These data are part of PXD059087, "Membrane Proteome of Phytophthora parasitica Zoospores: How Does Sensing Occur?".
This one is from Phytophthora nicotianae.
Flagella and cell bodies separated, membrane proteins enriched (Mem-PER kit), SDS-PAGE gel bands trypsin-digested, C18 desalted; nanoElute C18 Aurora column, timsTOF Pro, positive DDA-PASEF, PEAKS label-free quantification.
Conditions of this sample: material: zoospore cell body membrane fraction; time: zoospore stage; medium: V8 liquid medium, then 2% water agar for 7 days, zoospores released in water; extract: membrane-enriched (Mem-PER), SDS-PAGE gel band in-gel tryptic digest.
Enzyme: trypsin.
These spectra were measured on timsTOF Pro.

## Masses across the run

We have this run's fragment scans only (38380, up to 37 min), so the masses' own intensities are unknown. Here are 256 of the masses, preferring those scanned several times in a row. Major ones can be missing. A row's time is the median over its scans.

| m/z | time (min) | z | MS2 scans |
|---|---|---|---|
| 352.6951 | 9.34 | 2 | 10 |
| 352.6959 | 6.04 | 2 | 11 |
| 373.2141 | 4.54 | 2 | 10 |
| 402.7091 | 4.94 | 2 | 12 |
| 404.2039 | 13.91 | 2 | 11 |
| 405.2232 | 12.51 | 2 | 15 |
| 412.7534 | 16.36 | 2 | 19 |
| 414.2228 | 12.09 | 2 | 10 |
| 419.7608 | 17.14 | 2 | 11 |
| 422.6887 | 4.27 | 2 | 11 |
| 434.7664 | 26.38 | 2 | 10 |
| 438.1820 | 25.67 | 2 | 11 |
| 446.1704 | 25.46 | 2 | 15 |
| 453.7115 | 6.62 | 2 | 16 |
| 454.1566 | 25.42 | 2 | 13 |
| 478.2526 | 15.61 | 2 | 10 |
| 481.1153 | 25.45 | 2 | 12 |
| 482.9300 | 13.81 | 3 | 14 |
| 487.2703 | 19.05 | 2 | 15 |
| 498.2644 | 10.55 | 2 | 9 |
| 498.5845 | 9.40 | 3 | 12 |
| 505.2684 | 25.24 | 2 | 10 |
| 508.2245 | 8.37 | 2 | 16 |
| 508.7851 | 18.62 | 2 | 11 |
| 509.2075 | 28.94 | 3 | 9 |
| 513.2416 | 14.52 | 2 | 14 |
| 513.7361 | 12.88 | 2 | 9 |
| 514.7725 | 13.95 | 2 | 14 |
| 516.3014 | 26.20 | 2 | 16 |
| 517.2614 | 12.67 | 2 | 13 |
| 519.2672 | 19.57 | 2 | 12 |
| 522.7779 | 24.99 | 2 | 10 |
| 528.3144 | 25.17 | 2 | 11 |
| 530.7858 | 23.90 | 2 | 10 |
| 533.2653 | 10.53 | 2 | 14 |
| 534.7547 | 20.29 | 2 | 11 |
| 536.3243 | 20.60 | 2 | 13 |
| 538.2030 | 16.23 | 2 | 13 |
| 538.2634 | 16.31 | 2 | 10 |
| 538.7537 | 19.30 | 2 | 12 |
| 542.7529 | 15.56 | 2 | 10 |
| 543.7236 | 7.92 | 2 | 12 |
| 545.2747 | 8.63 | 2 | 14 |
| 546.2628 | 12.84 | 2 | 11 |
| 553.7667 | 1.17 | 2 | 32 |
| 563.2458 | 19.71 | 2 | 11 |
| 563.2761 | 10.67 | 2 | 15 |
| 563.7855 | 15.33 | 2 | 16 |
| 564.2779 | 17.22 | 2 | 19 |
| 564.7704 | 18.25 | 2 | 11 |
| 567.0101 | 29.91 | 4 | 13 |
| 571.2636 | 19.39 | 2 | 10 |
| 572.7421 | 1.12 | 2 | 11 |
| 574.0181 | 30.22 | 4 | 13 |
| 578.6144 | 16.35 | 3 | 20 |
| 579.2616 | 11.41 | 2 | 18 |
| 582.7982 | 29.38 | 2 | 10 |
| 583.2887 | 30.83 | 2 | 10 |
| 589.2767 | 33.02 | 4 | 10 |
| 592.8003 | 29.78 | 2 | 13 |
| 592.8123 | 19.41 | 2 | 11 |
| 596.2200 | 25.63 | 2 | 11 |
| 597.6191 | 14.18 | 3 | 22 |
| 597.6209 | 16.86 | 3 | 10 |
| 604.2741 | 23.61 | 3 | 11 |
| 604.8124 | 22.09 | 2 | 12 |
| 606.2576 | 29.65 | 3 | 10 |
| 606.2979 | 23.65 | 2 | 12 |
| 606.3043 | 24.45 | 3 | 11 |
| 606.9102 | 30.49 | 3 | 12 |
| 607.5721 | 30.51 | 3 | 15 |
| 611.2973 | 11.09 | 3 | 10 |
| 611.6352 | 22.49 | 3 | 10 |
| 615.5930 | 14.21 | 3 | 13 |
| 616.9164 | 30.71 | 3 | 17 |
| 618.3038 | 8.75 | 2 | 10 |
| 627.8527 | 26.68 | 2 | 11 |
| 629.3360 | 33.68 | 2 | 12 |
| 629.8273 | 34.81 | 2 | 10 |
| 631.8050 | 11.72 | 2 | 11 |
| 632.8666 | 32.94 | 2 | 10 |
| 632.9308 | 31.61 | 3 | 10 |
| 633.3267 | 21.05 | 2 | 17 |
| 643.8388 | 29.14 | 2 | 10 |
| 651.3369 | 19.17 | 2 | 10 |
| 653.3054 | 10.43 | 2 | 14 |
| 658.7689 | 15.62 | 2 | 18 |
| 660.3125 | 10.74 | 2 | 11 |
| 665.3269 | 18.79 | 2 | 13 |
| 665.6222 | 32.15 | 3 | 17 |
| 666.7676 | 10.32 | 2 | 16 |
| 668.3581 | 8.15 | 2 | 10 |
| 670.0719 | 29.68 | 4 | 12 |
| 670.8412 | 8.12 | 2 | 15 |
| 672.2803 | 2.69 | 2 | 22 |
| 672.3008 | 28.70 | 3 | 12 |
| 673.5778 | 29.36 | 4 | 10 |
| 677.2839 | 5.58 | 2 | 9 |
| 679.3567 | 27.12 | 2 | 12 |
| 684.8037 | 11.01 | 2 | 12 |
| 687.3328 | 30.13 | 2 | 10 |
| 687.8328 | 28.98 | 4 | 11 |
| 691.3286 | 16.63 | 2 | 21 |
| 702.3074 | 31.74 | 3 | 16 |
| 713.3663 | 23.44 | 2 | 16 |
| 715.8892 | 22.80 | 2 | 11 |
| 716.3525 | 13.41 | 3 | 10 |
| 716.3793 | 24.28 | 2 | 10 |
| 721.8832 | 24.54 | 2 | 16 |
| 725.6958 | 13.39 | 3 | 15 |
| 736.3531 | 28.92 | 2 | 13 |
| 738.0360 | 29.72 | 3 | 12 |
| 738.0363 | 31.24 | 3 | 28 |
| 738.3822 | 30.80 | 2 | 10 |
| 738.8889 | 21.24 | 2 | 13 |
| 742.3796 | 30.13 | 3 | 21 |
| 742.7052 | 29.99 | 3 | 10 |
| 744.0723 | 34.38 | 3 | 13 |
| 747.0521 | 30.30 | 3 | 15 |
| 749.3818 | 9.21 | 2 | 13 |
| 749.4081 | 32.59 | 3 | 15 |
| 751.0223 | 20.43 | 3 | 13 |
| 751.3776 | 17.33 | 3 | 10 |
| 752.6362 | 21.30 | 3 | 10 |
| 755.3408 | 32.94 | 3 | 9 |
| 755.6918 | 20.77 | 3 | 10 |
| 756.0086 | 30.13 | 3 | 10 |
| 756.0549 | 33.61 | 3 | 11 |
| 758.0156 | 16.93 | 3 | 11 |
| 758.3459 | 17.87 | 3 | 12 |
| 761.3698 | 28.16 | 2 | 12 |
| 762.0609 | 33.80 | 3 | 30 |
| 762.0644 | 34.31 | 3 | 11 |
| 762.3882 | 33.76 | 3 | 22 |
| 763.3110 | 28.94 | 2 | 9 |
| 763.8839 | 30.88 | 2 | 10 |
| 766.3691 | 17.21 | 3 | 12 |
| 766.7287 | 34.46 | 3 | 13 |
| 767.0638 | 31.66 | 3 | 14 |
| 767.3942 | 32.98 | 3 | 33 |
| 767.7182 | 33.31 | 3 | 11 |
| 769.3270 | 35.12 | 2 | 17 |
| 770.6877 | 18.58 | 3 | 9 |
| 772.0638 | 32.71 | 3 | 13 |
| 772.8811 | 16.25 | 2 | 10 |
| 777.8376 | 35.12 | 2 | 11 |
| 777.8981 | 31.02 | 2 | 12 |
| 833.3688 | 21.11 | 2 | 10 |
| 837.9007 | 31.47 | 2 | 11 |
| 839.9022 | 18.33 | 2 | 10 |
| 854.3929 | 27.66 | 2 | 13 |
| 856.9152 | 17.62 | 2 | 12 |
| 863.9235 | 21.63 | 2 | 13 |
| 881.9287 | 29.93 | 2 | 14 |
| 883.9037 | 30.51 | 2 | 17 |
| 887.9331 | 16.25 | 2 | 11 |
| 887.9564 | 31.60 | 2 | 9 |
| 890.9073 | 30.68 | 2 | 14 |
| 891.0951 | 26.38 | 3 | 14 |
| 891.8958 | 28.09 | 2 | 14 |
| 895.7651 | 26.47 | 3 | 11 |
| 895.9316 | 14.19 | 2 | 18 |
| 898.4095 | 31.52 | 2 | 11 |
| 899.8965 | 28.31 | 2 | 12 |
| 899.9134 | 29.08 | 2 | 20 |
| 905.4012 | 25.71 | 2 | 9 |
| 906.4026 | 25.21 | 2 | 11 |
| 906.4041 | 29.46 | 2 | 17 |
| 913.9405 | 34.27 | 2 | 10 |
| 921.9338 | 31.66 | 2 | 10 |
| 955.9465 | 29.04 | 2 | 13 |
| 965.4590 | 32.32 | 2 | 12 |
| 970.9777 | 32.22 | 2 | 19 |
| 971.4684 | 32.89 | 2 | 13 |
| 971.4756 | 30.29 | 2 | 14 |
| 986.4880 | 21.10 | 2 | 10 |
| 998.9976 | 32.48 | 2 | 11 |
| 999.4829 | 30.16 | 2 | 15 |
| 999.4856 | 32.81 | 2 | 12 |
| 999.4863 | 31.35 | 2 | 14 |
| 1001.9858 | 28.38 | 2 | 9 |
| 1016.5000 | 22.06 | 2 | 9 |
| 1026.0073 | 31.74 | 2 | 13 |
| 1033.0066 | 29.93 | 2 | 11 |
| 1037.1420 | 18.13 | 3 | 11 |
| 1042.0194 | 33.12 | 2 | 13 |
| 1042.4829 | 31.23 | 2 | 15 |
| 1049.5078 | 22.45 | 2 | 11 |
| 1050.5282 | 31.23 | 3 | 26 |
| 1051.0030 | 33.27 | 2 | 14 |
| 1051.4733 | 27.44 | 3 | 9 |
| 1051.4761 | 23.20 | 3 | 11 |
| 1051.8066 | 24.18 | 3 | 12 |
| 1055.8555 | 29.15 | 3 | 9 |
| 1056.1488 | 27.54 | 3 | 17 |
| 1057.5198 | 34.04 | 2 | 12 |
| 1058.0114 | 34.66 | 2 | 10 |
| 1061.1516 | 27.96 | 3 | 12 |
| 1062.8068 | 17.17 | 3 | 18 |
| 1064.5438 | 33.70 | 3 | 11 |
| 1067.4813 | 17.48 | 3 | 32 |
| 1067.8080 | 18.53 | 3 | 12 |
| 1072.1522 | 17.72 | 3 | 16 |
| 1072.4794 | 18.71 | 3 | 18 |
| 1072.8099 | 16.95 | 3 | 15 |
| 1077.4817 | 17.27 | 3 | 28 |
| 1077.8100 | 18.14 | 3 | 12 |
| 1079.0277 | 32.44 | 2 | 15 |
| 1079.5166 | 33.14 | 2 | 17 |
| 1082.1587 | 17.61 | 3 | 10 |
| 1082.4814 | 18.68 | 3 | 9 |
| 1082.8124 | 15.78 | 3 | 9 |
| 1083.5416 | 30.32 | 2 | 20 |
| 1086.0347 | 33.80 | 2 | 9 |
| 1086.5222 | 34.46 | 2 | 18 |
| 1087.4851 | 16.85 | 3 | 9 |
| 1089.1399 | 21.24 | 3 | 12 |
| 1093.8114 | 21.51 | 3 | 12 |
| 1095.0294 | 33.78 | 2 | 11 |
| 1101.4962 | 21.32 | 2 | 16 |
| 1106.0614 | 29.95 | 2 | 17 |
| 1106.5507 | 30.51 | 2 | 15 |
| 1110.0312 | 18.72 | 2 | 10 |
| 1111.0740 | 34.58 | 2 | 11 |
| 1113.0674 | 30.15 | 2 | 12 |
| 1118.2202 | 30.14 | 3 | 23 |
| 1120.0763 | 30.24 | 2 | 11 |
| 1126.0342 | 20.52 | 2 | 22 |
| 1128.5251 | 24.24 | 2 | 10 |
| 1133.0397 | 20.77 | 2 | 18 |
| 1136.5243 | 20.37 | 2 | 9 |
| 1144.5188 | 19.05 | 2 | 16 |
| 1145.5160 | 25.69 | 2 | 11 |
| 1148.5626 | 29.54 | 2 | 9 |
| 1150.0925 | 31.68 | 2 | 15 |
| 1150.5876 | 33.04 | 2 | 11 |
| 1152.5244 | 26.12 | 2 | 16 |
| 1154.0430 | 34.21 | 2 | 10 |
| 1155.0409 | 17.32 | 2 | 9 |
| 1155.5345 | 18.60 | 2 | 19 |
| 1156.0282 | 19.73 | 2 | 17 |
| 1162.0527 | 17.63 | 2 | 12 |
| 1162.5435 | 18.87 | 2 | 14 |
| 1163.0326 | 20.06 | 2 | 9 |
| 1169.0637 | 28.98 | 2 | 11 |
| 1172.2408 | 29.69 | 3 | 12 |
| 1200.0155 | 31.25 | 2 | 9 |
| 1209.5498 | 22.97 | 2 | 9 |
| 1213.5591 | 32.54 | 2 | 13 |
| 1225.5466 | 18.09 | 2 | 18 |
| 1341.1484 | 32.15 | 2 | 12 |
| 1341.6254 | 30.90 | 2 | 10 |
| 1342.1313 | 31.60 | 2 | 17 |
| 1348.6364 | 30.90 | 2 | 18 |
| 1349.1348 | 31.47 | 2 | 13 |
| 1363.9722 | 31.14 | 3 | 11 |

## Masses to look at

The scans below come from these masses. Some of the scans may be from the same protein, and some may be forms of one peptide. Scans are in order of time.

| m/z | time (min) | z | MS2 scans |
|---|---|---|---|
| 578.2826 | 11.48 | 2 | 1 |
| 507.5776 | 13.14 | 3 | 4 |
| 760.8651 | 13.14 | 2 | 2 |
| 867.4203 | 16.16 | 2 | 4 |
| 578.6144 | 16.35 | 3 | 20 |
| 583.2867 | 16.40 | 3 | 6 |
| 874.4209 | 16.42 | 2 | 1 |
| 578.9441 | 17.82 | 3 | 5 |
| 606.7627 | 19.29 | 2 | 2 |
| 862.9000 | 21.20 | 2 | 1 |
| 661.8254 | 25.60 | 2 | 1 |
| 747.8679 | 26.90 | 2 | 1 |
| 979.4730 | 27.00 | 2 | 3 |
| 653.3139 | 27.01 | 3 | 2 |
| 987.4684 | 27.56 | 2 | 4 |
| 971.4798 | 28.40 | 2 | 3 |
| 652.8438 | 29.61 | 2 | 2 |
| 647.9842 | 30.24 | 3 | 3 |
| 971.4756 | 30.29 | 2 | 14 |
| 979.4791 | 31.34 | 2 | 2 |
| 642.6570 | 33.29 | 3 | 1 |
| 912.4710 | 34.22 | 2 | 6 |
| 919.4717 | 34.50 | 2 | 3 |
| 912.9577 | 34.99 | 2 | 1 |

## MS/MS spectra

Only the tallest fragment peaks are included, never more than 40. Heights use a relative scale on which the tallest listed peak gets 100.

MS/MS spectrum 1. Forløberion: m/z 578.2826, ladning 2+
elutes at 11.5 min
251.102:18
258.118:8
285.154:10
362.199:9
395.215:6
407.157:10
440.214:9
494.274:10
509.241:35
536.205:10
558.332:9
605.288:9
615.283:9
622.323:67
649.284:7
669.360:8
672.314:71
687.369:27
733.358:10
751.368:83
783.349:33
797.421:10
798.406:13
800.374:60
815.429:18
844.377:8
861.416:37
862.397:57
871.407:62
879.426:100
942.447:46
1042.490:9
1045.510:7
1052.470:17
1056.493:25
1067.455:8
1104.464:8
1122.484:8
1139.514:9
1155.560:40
Sequences that fit:
* VNAAQGTVHVC[Carbamidomethyl] | 99%
Protein: Uncharacterized protein (AM587_10004340, A0A0W8CW84)
Annotation:
b(3) 285.154
y(5) 615.283
y(6) 672.314
y(7)-NH3 783.349
y(7) 800.374
b(9)-NH3 861.416
y(8) 871.407
y(9) 942.447
y(10) 1056.493
prec 1155.560

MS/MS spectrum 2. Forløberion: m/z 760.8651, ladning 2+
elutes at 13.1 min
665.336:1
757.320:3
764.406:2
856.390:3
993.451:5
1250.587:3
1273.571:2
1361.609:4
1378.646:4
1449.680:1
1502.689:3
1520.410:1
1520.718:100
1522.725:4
Sequences that fit:
* AAQGTVHVC[Carbamidomethyl]FSDTK | 99%
Protein: Uncharacterized protein (AM587_10004340, A0A0W8CW84)
Annotation:
b(7) 665.336
y(6) 757.320
b(8) 764.406
y(7) 856.390
y(8) 993.451
y(11) 1250.587
b(12) 1273.571
y(12)-NH3 1361.609
y(12) 1378.646
y(13) 1449.680
prec 1520.718

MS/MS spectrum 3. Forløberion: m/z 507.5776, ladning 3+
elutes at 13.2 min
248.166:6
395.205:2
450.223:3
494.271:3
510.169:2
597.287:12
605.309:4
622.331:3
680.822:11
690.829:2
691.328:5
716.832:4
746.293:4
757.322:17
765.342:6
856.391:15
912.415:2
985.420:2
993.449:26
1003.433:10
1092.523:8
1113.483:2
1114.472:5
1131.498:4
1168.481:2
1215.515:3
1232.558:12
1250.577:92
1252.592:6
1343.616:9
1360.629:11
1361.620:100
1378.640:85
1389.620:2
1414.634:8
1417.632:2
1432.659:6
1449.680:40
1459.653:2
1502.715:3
Same neutral mass as scan 2, in a different charge state and at about the same time. Recurring here: that scan's y(6), y(7), y(8), y(11), y(12) and y(13).
Sequences that fit:
* AAQGTVHVC[Carbamidomethyl]FSDTK | 99%
Protein: Uncharacterized protein (AM587_10004340, A0A0W8CW84)
Annotation:
internal GTVH 395.205
y(4) 450.223
internal C[Carbamidomethyl]FSD 510.169
y(5) 597.287
y(12)-H2O²⁺ 680.822
y(13)-NH3²⁺ 716.832
y(6) 757.322
y(7) 856.391
y(8) 993.449
y(9) 1092.523
y(11)-H2O 1232.558
y(11) 1250.577
y(12)-H2O 1360.629
y(12)-NH3 1361.620
y(12) 1378.640
y(13)-NH3 1432.659
y(13) 1449.680

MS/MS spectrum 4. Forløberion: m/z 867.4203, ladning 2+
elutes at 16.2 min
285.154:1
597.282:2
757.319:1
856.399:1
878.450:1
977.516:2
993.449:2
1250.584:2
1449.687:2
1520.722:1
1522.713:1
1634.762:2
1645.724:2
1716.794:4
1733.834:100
Compared with scan 2, the neutral mass is about 213.11 Da heavier. Recurring here: scan 2's y(6), y(7), y(8), y(11) and y(13). Moved by the same mass: scan 2's b(7) to 878.450 (b(9) here), b(8) to 977.516 (b(10) here).
Sequences that fit:
* VNAAQGTVHVC[Carbamidomethyl]FSDTK | 90%
Protein: Uncharacterized protein (AM587_10004340, A0A0W8CW84)
Annotation:
b(3) 285.154
y(5) 597.282
y(6) 757.319
y(7) 856.399
b(9) 878.450
b(10) 977.516
y(8) 993.449
y(11) 1250.584
y(13) 1449.687
y(14) 1520.722
y(15) 1634.762
prec 1733.834

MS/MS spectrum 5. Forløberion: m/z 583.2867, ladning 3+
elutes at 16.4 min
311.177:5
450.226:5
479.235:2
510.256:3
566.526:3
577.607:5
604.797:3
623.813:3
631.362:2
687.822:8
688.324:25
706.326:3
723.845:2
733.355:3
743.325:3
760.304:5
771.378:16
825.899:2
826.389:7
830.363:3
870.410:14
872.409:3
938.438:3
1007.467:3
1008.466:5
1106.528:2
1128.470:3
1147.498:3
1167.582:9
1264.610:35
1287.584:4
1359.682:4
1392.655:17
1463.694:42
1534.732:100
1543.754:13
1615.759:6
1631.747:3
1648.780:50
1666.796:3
Compared with scan 4, the neutral mass is about 14.01 Da heavier. Moved by the same mass: scan 4's y(7) to 870.410, y(8) to 1007.467, y(11) to 1264.610, y(13) to 1463.694, y(14) to 1534.732.
Sequences that fit:
* VNAAQGTVHVC[Propionamide]FSDTK | 70%
Protein: Uncharacterized protein (AM587_10004340, A0A0W8CW84), if the peptide is right
Annotation:
y(4) 450.226
prec-NH3³⁺ 577.607
y(12)-H2O²⁺ 687.822
y(12)-NH3²⁺ 688.324
y(13)-NH3²⁺ 723.845
y(7) 870.410
y(8) 1007.467
y(9) 1106.528
y(11) 1264.610
y(12) 1392.655
y(13) 1463.694
y(14) 1534.732
y(15)-NH3 1631.747
y(15) 1648.780

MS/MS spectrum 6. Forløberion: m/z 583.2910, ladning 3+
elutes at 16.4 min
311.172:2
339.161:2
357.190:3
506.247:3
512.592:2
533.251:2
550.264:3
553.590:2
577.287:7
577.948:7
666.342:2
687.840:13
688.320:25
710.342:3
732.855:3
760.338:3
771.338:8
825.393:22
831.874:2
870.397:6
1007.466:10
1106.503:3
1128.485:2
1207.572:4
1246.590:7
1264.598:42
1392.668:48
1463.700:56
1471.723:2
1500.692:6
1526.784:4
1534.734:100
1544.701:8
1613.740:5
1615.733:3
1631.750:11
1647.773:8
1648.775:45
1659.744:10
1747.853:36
Sequences that fit: no confident match

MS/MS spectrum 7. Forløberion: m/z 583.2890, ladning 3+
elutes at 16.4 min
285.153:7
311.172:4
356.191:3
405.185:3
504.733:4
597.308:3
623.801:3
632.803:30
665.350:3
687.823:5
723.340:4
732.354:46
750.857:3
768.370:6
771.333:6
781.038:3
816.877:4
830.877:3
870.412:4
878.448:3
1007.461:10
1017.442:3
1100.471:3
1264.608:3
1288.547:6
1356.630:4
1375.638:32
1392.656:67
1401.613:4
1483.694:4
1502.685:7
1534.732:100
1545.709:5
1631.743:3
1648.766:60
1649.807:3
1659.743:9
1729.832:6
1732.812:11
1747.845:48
Against scan 4, the neutral mass is about 14.02 Da heavier. Shared peaks include scan 4's b(3) and b(9). Moved by the same mass: that scan's y(6) to 771.333, y(7) to 870.412, y(8) to 1007.461, y(11) to 1264.608, y(14) to 1534.732.
Sequences that fit:
* VNAAQGTVHVC[Propionamide]FSDTK | 70%
Protein: Uncharacterized protein (AM587_10004340, A0A0W8CW84), if the peptide is right
Annotation:
b(3) 285.153
b(4) 356.191
y(11)-H2O²⁺ 623.801
y(11)²⁺ 632.803
y(12)-H2O²⁺ 687.823
y(13)-H2O²⁺ 723.340
y(13)²⁺ 732.354
b(14)²⁺ 750.857
y(6) 771.333
y(7) 870.412
b(9) 878.448
y(8) 1007.461
y(11) 1264.608
y(12)-NH3 1375.638
y(12) 1392.656
y(14) 1534.732
y(15)-NH3 1631.743
y(15) 1648.766
prec 1747.845

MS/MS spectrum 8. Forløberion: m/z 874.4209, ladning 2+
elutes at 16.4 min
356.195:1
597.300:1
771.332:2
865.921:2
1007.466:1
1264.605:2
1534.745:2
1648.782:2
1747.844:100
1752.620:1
Sequences that fit: no reliable match

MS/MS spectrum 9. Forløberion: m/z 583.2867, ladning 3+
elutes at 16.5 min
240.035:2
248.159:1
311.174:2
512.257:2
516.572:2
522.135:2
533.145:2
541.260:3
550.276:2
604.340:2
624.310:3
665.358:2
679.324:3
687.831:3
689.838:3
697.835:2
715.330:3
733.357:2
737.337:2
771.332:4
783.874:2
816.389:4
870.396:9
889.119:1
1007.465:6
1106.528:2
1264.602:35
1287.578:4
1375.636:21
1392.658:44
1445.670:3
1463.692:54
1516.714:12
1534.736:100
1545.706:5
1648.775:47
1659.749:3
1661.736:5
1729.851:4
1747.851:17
Sequences that fit: no reliable match

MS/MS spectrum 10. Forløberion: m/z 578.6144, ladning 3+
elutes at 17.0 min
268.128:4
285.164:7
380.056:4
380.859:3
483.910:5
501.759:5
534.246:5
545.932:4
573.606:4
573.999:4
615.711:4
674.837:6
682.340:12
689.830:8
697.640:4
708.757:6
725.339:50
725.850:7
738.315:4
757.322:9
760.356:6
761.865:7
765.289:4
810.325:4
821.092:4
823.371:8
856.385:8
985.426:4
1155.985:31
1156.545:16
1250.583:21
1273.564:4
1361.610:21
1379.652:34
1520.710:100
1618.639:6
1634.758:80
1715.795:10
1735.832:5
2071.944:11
The same neutral mass as scan 4, in a different charge state. Shared peaks include that scan's y(6), y(7), y(11), y(14) and y(15).
Sequences that fit:
* VNAAQGTVHVC[Carbamidomethyl]FSDTK | 90%
Protein: Uncharacterized protein (AM587_10004340, A0A0W8CW84)
Annotation:
b(3)-NH3 268.128
y(12)²⁺ 689.830
y(13)²⁺ 725.339
y(6) 757.322
y(7) 856.385
y(11) 1250.583
y(12)-NH3 1361.610
y(14) 1520.710
y(15) 1634.758

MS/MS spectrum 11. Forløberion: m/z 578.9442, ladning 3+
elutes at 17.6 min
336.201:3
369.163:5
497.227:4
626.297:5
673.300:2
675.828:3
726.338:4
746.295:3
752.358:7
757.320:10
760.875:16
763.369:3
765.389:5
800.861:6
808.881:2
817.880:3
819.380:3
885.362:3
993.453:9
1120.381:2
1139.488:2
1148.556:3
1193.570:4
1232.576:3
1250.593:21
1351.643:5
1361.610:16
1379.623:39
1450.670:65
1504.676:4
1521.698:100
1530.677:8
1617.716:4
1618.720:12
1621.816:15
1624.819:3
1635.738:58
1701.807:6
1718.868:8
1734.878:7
Sequences that fit:
* VNAAQGTVHVC[Carbamidomethyl]FSDTK selected as M+1 | 65%
* VN[Deamidated]AAQGTVHVC[Carbamidomethyl]FSDTK | 20%
Protein: Uncharacterized protein (AM587_10004340, A0A0W8CW84)
Annotation, assuming the first:
y(8)²⁺ 497.227
y(14)-NH3²⁺ 752.358
y(6) 757.320
y(14)²⁺ 760.875
y(15)-H2O²⁺ 808.881
y(15)²⁺ 817.880
y(8) 993.453
y(10) 1193.570
y(11)-H2O 1232.576
y(11) 1250.593
y(12)-NH3 1361.610
y(15)-NH3 1617.716
y(15)-NH3 iso1 1618.720

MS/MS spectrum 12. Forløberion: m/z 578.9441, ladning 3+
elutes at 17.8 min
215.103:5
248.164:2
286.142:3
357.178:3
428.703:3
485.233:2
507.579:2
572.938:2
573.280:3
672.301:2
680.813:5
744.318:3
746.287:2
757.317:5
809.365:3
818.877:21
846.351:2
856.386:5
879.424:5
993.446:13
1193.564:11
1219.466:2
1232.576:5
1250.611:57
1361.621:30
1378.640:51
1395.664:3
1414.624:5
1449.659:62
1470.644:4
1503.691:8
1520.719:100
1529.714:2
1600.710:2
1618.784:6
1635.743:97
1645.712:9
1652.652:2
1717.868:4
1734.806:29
Against scan 4, the neutral mass is about 0.98 Da heavier. Shared peaks include that scan's y(6), y(7), y(8), y(13) and y(14). Shifted by that mass: that scan's b(3) to 286.142, b(9) to 879.424, y(15) to 1635.743.
Sequences that fit:
* VN[Deamidated]AAQGTVHVC[Carbamidomethyl]FSDTK | 98%
Protein: Uncharacterized protein (AM587_10004340, A0A0W8CW84)
Annotation:
b(2) 215.103
y(2) 248.164
b(3) 286.142
b(4) 357.178
y(7)²⁺ 428.703
b(5) 485.233
y(14)³⁺ 507.579
prec-H2O³⁺ 572.938
y(12)-H2O²⁺ 680.813
y(6) 757.317
y(15)-H2O²⁺ 809.365
y(7) 856.386
b(9) 879.424
y(8) 993.446
y(10) 1193.564
y(11)-H2O 1232.576
y(12)-NH3 1361.621
y(12) 1378.640
y(13) 1449.659
b(14)-NH3 1470.644
y(14)-NH3 1503.691
y(14) 1520.719
y(15) 1635.743
prec 1734.806

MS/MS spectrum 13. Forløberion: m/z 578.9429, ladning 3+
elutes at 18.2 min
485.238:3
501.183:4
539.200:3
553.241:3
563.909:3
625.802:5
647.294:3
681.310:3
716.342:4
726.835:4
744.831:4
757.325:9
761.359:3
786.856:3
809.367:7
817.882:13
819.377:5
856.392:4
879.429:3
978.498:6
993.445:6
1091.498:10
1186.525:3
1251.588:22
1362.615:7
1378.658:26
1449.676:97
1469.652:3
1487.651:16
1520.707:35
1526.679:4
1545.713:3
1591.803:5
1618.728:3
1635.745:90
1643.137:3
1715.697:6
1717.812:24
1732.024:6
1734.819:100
Same precursor as scan 12 and at about the same time. A modification may sit on another residue here, which would move the fragments between the two sites. Recurring here: that scan's b(5), b(9), y(6), y(7), y(8) and y(15).
Sequences that fit:
* VNAAQ[Deamidated]GTVHVC[Carbamidomethyl]FSDTK | 55%
* VN[Deamidated]AAQGTVHVC[Carbamidomethyl]FSDTK | 25%
Same sequence; the site is what is uncertain.
Protein: Uncharacterized protein (AM587_10004340, A0A0W8CW84), if the peptide is right
Annotation, assuming the first:
b(5) 485.238
y(11)²⁺ 625.802
y(12)-H2O²⁺ 681.310
y(6) 757.325
y(14)²⁺ 761.359
y(15)-H2O²⁺ 809.367
y(7) 856.392
b(9) 879.429
b(10) 978.498
y(8) 993.445
y(12)-NH3 1362.615
b(14)-H2O 1469.652
b(14) 1487.651
y(15)-NH3 1618.728
y(15) 1635.745
prec 1734.819

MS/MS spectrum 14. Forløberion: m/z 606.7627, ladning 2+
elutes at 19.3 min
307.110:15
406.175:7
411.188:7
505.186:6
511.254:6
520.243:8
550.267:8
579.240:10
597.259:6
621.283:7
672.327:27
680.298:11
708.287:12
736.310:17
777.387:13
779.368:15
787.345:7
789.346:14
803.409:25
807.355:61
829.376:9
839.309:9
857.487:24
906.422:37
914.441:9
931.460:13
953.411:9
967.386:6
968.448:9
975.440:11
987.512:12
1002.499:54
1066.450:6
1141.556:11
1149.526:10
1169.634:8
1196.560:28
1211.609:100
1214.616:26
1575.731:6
Sequences that fit:
* VQEYTDAVC[Carbamidomethyl]GA | 99%
Protein: Uncharacterized protein (AM587_10004340, A0A0W8CW84)
Annotation:
y(3) 307.110
y(4) 406.175
b(4) 520.243
b(5) 621.283
b(6) 736.310
b(7)-H2O 789.346
b(7) 807.355
b(8) 906.422
y(9)-H2O 967.386
b(9) 1066.450

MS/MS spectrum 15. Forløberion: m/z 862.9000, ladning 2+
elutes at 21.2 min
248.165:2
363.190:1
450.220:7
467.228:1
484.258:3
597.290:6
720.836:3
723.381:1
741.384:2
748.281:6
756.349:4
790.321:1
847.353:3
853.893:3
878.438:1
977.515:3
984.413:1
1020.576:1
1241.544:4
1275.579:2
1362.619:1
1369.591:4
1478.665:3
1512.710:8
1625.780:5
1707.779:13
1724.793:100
Relative to scan 10, this peptide measures about 9.04 Da lighter. Shifted by that mass, divided by the ion's charge: that scan's y(6) to 748.281, y(7) to 847.353, y(11) to 1241.544, y(13)²⁺ to 720.836.
Sequences that fit:
* VNAAQGTVHVC[Trioxidation]FSDTK | 90%
Protein: Uncharacterized protein (AM587_10004340, A0A0W8CW84)
Annotation:
y(2) 248.165
y(3) 363.190
y(4) 450.220
b(5)-NH3 467.228
b(5) 484.258
y(5) 597.290
y(13)²⁺ 720.836
b(8)-H2O 723.381
b(8) 741.384
y(6) 748.281
y(14)²⁺ 756.349
y(7) 847.353
prec-H2O²⁺ 853.893
b(9) 878.438
b(10) 977.515
y(8) 984.413
y(11) 1241.544
b(12) 1275.579
b(13) 1362.619
y(12) 1369.591
prec 1724.793

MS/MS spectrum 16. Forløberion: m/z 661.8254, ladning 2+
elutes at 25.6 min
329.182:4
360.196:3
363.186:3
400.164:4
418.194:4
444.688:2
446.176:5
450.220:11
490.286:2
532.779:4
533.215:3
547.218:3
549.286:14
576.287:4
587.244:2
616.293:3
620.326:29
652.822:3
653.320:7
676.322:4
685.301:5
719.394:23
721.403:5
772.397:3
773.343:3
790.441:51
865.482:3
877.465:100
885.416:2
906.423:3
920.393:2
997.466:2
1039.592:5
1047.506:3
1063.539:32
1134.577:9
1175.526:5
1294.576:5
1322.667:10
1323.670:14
Sequences that fit:
* GMAWSAVAVSESK | 99%
Protein: Uncharacterized protein (AM587_10004340, A0A0W8CW84)
Annotation:
internal SAVA 329.182
y(7)²⁺ 360.196
y(3) 363.186
y(4) 450.220
b(5) 533.215
y(5) 549.286
y(6) 620.326
prec-H2O²⁺ 652.822
prec-NH3²⁺ 653.320
b(7)-H2O 685.301
y(7) 719.394
y(8) 790.441
y(9) 877.465
y(10) 1063.539
y(11) 1134.577

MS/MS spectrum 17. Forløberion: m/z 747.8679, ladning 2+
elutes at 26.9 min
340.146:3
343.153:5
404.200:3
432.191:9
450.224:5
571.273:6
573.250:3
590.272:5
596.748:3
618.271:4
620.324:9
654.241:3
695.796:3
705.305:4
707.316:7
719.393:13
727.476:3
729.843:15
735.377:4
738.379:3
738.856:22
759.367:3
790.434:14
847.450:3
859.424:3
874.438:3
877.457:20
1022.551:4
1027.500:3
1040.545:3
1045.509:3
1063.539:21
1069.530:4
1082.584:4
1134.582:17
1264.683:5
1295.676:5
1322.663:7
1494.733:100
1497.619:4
Compared with scan 16, this peptide measures about 172.09 Da heavier. Shared peaks include that scan's y(4), y(6), y(7), y(8), y(9), y(10) and y(11). Moved by the same mass: scan 16's b(5) to 705.305 (b(7) here).
Sequences that fit:
* ATGMAWSAVAVSESK | 99%
Protein: Uncharacterized protein (AM587_10004340, A0A0W8CW84)
Annotation:
b(5) 432.191
y(4) 450.224
a(6) 590.272
b(6) 618.271
y(6) 620.324
b(7) 705.305
y(7) 719.393
prec-H2O²⁺ 738.856
y(8) 790.434
y(9) 877.457
b(11)-H2O 1027.500
b(11) 1045.509
y(10) 1063.539
y(11) 1134.582
y(13) 1322.663
prec 1494.733

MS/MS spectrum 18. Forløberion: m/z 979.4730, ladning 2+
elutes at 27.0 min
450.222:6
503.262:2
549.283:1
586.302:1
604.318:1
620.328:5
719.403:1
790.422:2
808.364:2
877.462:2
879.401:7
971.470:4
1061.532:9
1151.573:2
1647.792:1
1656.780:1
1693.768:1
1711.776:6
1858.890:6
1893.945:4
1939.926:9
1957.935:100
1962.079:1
Compared with scan 17, the neutral mass is about 463.21 Da heavier. Shared peaks include scan 17's y(4), y(6), y(7), y(8) and y(9).
Sequences that fit:
* VFGAGATGM[Oxidation]AW[Oxidation]SAVAVSESK | 90%
Protein: Uncharacterized protein (AM587_10004340, A0A0W8CW84)
Annotation:
y(4) 450.222
b(6) 503.262
y(5) 549.283
b(7)-H2O 586.302
b(7) 604.318
y(6) 620.328
y(7) 719.403
y(8) 790.422
b(9) 808.364
y(9) 877.462
b(10) 879.401
y(10)-H2O 1061.532
y(18)-CH4SO 1647.792
y(18)-H2O 1693.768
y(18) 1711.776
y(19) 1858.890
prec 1957.935

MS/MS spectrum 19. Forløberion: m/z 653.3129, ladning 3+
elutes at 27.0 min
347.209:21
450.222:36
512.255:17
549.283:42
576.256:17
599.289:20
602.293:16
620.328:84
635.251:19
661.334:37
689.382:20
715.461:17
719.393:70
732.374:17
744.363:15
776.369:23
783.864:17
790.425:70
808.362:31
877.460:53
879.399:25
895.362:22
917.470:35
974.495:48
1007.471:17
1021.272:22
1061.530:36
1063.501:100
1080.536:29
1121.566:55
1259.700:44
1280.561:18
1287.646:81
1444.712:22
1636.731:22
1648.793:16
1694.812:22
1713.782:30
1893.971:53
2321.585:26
Sequences that fit:
* VFGAGATGM[Oxidation]AW[Oxidation]SAVAVSESK | 40%
Protein: Uncharacterized protein (AM587_10004340, A0A0W8CW84), if the peptide is right
Annotation:
y(4) 450.222
y(5) 549.283
y(6) 620.328
b(8) 661.334
y(7) 719.393
b(9)-CH4SO 744.363
y(16)-NH3²⁺ 783.864
y(8) 790.425
b(9) 808.362
y(9) 877.460
b(10) 879.399
y(10)-H2O 1061.530
y(12)-NH3 1280.561
b(16)-CH4SO 1444.712
y(17)-H2O 1636.731

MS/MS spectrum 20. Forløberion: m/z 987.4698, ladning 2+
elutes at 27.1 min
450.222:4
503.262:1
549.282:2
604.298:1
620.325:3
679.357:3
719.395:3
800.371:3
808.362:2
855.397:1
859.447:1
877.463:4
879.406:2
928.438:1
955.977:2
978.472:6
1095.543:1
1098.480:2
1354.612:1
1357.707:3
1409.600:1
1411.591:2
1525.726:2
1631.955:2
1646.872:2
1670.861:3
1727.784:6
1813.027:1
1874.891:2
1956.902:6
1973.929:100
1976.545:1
Compared with scan 18, the neutral mass is about 15.99 Da heavier. Shared peaks include scan 18's b(6), b(9), b(10), y(4), y(5), y(6), y(7) and y(9). Shifted by that mass: scan 18's y(18) to 1727.784, y(19) to 1874.891.
Sequences that fit:
* VFGAGATGM[Oxidation]AW[Dioxidation]SAVAVSESK | 90%
Protein: Uncharacterized protein (AM587_10004340, A0A0W8CW84)
Annotation:
y(4) 450.222
b(6) 503.262
y(5) 549.282
b(7) 604.298
y(6) 620.325
y(7) 719.395
y(16)²⁺ 800.371
b(9) 808.362
y(18)-H2O²⁺ 855.397
y(9)-H2O 859.447
y(9) 877.463
b(10) 879.406
prec-H2O²⁺ 978.472
y(10) 1095.543
b(14) 1354.612
y(18) 1727.784
y(19) 1874.891
prec 1973.929

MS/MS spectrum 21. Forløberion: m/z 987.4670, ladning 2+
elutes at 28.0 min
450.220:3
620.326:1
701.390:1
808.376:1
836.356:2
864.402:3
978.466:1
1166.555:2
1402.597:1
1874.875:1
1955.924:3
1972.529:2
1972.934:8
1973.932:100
Sequences that fit:
* VFGAGATGM[Oxidation]AW[Dioxidation]SAVAVSESK | 35%
Protein: Uncharacterized protein (AM587_10004340, A0A0W8CW84), if the peptide is right
Annotation:
y(4) 450.220
y(6) 620.326
y(7)-H2O 701.390
b(9) 808.376
y(18)²⁺ 864.402
prec-H2O²⁺ 978.466
y(11) 1166.555
y(19) 1874.875
prec 1973.932

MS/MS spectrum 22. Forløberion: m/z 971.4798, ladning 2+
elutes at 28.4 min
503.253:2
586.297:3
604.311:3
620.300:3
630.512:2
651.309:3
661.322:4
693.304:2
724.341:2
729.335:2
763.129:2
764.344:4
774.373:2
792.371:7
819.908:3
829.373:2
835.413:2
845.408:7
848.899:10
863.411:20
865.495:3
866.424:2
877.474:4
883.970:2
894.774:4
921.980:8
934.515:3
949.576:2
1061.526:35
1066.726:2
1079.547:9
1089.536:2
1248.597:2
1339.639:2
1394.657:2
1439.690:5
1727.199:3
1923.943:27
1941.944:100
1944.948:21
Sequences that fit:
* VFGAGATGMAW[Oxidation]SAVAVSESK | 40%
Protein: Uncharacterized protein (AM587_10004340, A0A0W8CW84), if the peptide is right
Annotation:
b(6) 503.253
b(7)-H2O 586.297
b(7) 604.311
b(8) 661.322
b(9)-H2O 774.373
b(9) 792.371
y(17)²⁺ 819.908
a(10) 835.413
b(10)-H2O 845.408
b(10) 863.411
y(9) 877.474
y(10)-H2O 1061.526
y(10) 1079.547
y(14) 1439.690
prec 1941.944

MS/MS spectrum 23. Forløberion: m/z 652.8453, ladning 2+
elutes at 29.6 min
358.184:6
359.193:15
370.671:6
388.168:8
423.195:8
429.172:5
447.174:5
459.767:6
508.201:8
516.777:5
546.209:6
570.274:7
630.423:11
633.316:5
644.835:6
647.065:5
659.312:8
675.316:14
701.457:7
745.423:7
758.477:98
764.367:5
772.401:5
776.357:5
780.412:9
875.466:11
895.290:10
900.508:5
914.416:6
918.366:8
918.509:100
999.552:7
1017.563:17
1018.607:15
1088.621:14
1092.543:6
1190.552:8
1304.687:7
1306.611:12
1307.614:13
Sequences that fit:
* TDAVC[Carbamidomethyl]GAVGTLLK | 99%
Protein: Uncharacterized protein (AM587_10004340, A0A0W8CW84)
Annotation:
internal AVC[Carbamidomethyl]G 388.168
y(6) 630.423
y(7) 701.457
y(8) 758.477
y(9)-H2O 900.508
b(10)-H2O 914.416
y(9) 918.509
y(10)-H2O 999.552
y(10) 1017.563
y(11) 1088.621
prec 1304.687

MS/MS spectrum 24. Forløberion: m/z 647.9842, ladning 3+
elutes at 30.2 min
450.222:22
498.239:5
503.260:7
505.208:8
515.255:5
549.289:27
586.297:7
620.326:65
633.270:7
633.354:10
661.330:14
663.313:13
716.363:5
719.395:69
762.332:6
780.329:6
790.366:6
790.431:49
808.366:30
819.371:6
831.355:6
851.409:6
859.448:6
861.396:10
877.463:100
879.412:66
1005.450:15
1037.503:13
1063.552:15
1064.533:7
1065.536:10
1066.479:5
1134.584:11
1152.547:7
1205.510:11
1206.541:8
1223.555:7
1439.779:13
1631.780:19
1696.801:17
Against scan 18, the neutral mass is about 16.00 Da lighter. The peaks in common include scan 18's b(9), b(10), y(4), y(5), y(6), y(7), y(8) and y(9).
Sequences that fit:
* VFGAGATGM[Oxidation]AWSAVAVSESK | 99%
Protein: Uncharacterized protein (AM587_10004340, A0A0W8CW84)
Annotation:
y(4) 450.222
b(6) 503.260
y(5) 549.289
b(7)-H2O 586.297
y(6) 620.326
b(8) 661.330
y(7) 719.395
b(9)-H2O 790.366
y(8) 790.431
b(9) 808.366
a(10) 851.409
y(9)-H2O 859.448
b(10)-H2O 861.396
y(9) 877.463
b(10) 879.412
y(10) 1063.552
y(11) 1134.584
b(13) 1223.555

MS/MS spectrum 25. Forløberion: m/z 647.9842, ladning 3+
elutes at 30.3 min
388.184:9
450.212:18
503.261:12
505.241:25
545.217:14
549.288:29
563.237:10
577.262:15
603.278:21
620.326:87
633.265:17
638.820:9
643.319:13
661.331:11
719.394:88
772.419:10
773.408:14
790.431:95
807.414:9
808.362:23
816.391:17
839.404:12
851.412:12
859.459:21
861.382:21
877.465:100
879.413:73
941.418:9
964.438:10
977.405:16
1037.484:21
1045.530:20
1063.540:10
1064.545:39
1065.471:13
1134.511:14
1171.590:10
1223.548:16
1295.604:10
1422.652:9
Same precursor as scan 24 and at about the same time. Recurring here: that scan's b(10), b(13), y(5), y(6), y(7), y(8), y(9) and y(10).
Sequences that fit:
* VFGAGATGM[Oxidation]AWSAVAVSESK | 99%
Protein: Uncharacterized protein (AM587_10004340, A0A0W8CW84)
Annotation:
b(6) 503.261
y(5) 549.288
y(6) 620.326
b(8)-H2O 643.319
b(8) 661.331
y(7) 719.394
y(8)-H2O 772.419
y(8)-NH3 773.408
y(8) 790.431
b(9) 808.362
y(18)-H2O²⁺ 839.404
a(10) 851.412
y(9)-H2O 859.459
b(10)-H2O 861.382
y(9) 877.465
b(10) 879.413
a(11) 1037.484
y(10)-H2O 1045.530
y(10) 1063.540
b(11) 1065.471
b(12)-H2O 1134.511
b(13) 1223.548
y(14)-NH3 1422.652

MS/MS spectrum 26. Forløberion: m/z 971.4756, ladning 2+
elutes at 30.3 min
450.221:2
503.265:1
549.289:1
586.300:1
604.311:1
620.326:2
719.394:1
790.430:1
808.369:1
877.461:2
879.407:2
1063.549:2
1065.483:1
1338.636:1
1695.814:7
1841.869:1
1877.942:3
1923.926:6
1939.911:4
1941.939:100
Same neutral mass as scan 24, in a different charge state and at about the same time. The peaks in common include that scan's b(10), y(4), y(5), y(6), y(7), y(8), y(9) and y(10).
Sequences that fit:
* VFGAGATGM[Oxidation]AWSAVAVSESK | 99%
Protein: Uncharacterized protein (AM587_10004340, A0A0W8CW84)
Annotation:
y(4) 450.221
b(6) 503.265
y(5) 549.289
b(7)-H2O 586.300
b(7) 604.311
y(6) 620.326
y(7) 719.394
y(8) 790.430
b(9) 808.369
y(9) 877.461
b(10) 879.407
y(10) 1063.549
b(11) 1065.483
y(13) 1338.636
y(18) 1695.814
prec 1941.939

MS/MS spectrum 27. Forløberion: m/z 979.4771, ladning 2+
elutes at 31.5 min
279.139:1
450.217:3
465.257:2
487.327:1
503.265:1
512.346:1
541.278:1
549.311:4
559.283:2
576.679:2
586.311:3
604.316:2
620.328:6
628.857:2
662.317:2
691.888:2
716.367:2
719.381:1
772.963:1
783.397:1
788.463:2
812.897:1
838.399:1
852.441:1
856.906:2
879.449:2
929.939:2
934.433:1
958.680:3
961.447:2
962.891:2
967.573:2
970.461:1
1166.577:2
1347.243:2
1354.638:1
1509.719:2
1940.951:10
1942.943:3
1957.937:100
Sequences that fit:
* VFGAGATGMAW[Dioxidation]SAVAVSESK | 35%
Protein: Uncharacterized protein (AM587_10004340, A0A0W8CW84), if the peptide is right
Annotation:
y(4) 450.217
b(6) 503.265
b(7) 604.316
y(6) 620.328
y(19)²⁺ 929.939
prec-H2O²⁺ 970.461
y(11) 1166.577
y(13) 1354.638
prec 1957.937

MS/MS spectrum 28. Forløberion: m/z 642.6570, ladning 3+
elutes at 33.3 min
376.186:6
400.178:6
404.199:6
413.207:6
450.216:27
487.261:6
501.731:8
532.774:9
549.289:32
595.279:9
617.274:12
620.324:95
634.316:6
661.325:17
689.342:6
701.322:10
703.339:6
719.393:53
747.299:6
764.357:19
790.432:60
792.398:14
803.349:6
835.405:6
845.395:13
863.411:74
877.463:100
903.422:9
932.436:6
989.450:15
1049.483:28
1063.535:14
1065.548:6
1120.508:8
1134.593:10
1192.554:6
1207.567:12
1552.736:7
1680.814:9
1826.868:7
Relative to scan 24, this peptide measures about 15.98 Da lighter. Shared peaks include that scan's y(4), y(5), y(6), y(7), y(8), y(9), y(10) and y(11). Moved by the same mass: that scan's b(10) to 863.411, b(13) to 1207.567.
Sequences that fit:
* VFGAGATGMAWSAVAVSESK | 99%
Protein: Uncharacterized protein (AM587_10004340, A0A0W8CW84)
Annotation:
y(4) 450.216
y(5) 549.289
y(6) 620.324
b(8) 661.325
y(14)-H2O²⁺ 703.339
y(7) 719.393
y(8) 790.432
b(10)-H2O 845.395
b(10) 863.411
y(9) 877.463
b(11) 1049.483
y(10) 1063.535
y(11) 1134.593
b(13) 1207.567
y(19) 1826.868

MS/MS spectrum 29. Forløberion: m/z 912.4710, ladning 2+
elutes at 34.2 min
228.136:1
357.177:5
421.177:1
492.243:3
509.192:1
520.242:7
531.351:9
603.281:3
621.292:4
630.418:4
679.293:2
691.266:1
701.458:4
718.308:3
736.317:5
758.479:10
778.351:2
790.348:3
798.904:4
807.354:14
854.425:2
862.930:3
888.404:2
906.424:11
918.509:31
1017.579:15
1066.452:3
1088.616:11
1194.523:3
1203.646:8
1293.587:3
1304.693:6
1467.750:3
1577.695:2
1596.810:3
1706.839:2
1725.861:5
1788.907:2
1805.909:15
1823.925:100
Against scan 23, the neutral mass is about 519.25 Da heavier. Recurring here: that scan's y(6), y(7), y(8), y(9), y(10) and y(11).
Sequences that fit:
* VQEYTDAVC[Carbamidomethyl]GAVGTLLK | 99%
Protein: Uncharacterized protein (AM587_10004340, A0A0W8CW84)
Annotation:
b(2) 228.136
b(3) 357.177
a(4) 492.243
internal EYTD 509.192
b(4) 520.242
y(5) 531.351
b(5)-H2O 603.281
b(5) 621.292
y(6) 630.418
y(7) 701.458
b(6)-H2O 718.308
b(6) 736.317
y(8) 758.479
y(15)²⁺ 798.904
b(7) 807.354
y(16)-NH3²⁺ 854.425
y(16)²⁺ 862.930
b(8)-H2O 888.404
b(8) 906.424
y(9) 918.509
y(10) 1017.579
b(9) 1066.452
y(11) 1088.616
b(11) 1194.523
y(12) 1203.646
b(12) 1293.587
y(13) 1304.693
y(14) 1467.750
y(15) 1596.810
y(16)-H2O 1706.839
prec 1823.925

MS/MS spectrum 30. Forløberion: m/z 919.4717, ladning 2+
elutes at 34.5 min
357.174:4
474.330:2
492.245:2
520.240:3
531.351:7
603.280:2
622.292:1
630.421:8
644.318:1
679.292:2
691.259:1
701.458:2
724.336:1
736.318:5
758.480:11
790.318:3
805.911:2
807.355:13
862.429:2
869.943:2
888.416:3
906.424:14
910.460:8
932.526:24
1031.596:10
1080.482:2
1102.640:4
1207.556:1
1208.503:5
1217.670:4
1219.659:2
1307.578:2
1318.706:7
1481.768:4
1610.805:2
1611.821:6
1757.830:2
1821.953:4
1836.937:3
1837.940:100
Compared with scan 29, the neutral mass is about 14.00 Da heavier. Recurring here: scan 29's b(4), b(6), b(7), b(8), y(5), y(6), y(7) and y(8). Shifted by that mass: scan 29's y(9) to 932.526, y(10) to 1031.596, y(11) to 1102.640, y(12) to 1217.670, y(13) to 1318.706.
Sequences that fit:
* VQEYTDAVC[Propionamide]GAVGTLLK | 90%
Protein: Uncharacterized protein (AM587_10004340, A0A0W8CW84)
Annotation:
b(3) 357.174
y(4) 474.330
a(4) 492.245
b(4) 520.240
y(5) 531.351
b(5)-H2O 603.280
y(6) 630.421
y(7) 701.458
b(6) 736.318
y(8) 758.480
y(15)²⁺ 805.911
b(7) 807.355
y(16)²⁺ 869.943
b(8)-H2O 888.416
b(8) 906.424
prec-H2O²⁺ 910.460
y(9) 932.526
y(10) 1031.596
y(11) 1102.640
y(12) 1217.670
y(13) 1318.706
y(14) 1481.768
y(15) 1610.805
prec 1837.940

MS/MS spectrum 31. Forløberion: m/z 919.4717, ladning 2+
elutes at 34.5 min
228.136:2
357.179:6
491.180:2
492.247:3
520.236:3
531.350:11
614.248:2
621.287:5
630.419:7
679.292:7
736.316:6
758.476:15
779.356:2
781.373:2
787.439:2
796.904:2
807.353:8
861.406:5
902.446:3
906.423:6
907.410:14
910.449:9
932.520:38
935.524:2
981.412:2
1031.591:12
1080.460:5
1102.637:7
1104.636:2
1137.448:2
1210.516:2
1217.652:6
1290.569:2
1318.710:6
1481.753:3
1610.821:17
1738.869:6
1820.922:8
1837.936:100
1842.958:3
The same precursor as scan 30 and at about the same time. The peaks in common include that scan's y(8), y(9), y(10), y(11), y(12), y(13), y(14) and y(15).
Sequences that fit:
* VQEYTDAVC[Propionamide]GAVGTLLK | 90%
Protein: Uncharacterized protein (AM587_10004340, A0A0W8CW84)
Annotation:
b(2) 228.136
b(3) 357.179
a(4) 492.247
b(4) 520.236
y(5) 531.350
b(5) 621.287
y(6) 630.419
b(6) 736.316
y(8) 758.476
a(7) 779.356
y(15)-H2O²⁺ 796.904
b(7) 807.353
b(8) 906.423
prec-H2O²⁺ 910.449
y(9) 932.520
y(10) 1031.591
b(9) 1080.460
y(11) 1102.637
y(12) 1217.652
b(12)-NH3 1290.569
y(13) 1318.710
y(14) 1481.753
y(15) 1610.821
y(16) 1738.869
prec 1837.936

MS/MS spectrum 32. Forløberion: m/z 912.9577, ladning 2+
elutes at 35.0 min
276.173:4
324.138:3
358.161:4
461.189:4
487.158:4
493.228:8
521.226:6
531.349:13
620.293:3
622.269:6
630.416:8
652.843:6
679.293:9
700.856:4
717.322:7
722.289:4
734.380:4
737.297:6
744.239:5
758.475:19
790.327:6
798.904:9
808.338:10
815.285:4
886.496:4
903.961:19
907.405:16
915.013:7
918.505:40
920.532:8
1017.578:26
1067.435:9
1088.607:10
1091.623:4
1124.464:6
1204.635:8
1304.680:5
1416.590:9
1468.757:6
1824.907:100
Compared with scan 29, this peptide measures about 0.97 Da heavier. Shared peaks include that scan's y(5), y(6), y(8), y(9), y(10), y(11), y(13) and y(15)²⁺. Moved by the same mass: that scan's b(4) to 521.226, b(5) to 622.269, b(6) to 737.297, b(7) to 808.338, b(8) to 907.405.
Sequences that fit:
* VQ[Deamidated]EYTDAVC[Carbamidomethyl]GAVGTLLK | 98%
Protein: Uncharacterized protein (AM587_10004340, A0A0W8CW84)
Annotation:
b(3) 358.161
a(4) 493.228
b(4) 521.226
y(5) 531.349
b(5) 622.269
y(6) 630.416
y(13)²⁺ 652.843
y(14)²⁺ 734.380
b(6) 737.297
y(8) 758.475
b(7)-H2O 790.327
y(15)²⁺ 798.904
b(7) 808.338
prec-H2O²⁺ 903.961
b(8) 907.405
y(9) 918.505
y(10) 1017.578
b(9) 1067.435
y(11) 1088.607
b(10) 1124.464
y(13) 1304.680
prec 1824.907

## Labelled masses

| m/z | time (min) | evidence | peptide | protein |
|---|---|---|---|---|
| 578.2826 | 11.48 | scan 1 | VNAAQGTVHVC[Carbamidomethyl] | Uncharacterized protein (A0A0W8CW84) |
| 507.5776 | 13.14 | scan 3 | AAQGTVHVC[Carbamidomethyl]FSDTK | Uncharacterized protein (A0A0W8CW84) |
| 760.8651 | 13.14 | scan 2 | AAQGTVHVC[Carbamidomethyl]FSDTK | Uncharacterized protein (A0A0W8CW84) |
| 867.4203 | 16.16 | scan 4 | VNAAQGTVHVC[Carbamidomethyl]FSDTK | Uncharacterized protein (A0A0W8CW84) |
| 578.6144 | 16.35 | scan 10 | VNAAQGTVHVC[Carbamidomethyl]FSDTK | Uncharacterized protein (A0A0W8CW84) |
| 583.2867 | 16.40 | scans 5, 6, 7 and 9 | VNAAQGTVHVC[Propionamide]FSDTK (uncertain) | Uncharacterized protein (A0A0W8CW84), if the peptide is right |
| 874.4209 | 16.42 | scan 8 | unknown | - |
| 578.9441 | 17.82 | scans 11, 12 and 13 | VN[Deamidated]AAQGTVHVC[Carbamidomethyl]FSDTK | Uncharacterized protein (A0A0W8CW84) |
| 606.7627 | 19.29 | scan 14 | VQEYTDAVC[Carbamidomethyl]GA | Uncharacterized protein (A0A0W8CW84) |
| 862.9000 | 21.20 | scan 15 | VNAAQGTVHVC[Trioxidation]FSDTK | Uncharacterized protein (A0A0W8CW84) |
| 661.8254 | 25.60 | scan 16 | GMAWSAVAVSESK | Uncharacterized protein (A0A0W8CW84) |
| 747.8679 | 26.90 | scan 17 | ATGMAWSAVAVSESK | Uncharacterized protein (A0A0W8CW84) |
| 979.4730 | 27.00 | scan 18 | VFGAGATGM[Oxidation]AW[Oxidation]SAVAVSESK | Uncharacterized protein (A0A0W8CW84) |
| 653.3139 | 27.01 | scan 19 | VFGAGATGM[Oxidation]AW[Oxidation]SAVAVSESK (only a guess) | Uncharacterized protein (A0A0W8CW84), if the peptide is right |
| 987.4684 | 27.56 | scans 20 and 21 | VFGAGATGM[Oxidation]AW[Dioxidation]SAVAVSESK | Uncharacterized protein (A0A0W8CW84) |
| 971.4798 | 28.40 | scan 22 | VFGAGATGMAW[Oxidation]SAVAVSESK (only a guess) | Uncharacterized protein (A0A0W8CW84), if the peptide is right |
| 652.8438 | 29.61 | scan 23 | TDAVC[Carbamidomethyl]GAVGTLLK | Uncharacterized protein (A0A0W8CW84) |
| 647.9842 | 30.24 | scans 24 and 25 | VFGAGATGM[Oxidation]AWSAVAVSESK | Uncharacterized protein (A0A0W8CW84) |
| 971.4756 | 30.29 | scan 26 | VFGAGATGM[Oxidation]AWSAVAVSESK | Uncharacterized protein (A0A0W8CW84) |
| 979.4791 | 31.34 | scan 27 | VFGAGATGMAW[Dioxidation]SAVAVSESK (only a guess) | Uncharacterized protein (A0A0W8CW84), if the peptide is right |
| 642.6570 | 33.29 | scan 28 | VFGAGATGMAWSAVAVSESK | Uncharacterized protein (A0A0W8CW84) |
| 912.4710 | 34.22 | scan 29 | VQEYTDAVC[Carbamidomethyl]GAVGTLLK | Uncharacterized protein (A0A0W8CW84) |
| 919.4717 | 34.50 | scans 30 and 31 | VQEYTDAVC[Propionamide]GAVGTLLK | Uncharacterized protein (A0A0W8CW84) |
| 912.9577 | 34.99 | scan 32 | VQ[Deamidated]EYTDAVC[Carbamidomethyl]GAVGTLLK | Uncharacterized protein (A0A0W8CW84) |

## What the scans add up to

- Scans 1, 2, 3, 4, 10, 11, 12, 14, 15, 16, 17, 18, 20, 23, 24, 25, 26, 28, 29, 30, 31 and 32: 9 peptides of Uncharacterized protein (AM587_10004340, A0A0W8CW84). These scans cover residues 2749-2801 of its 3014 residues. Scans 5, 7, 13, 19, 21, 22 and 27 may belong here too.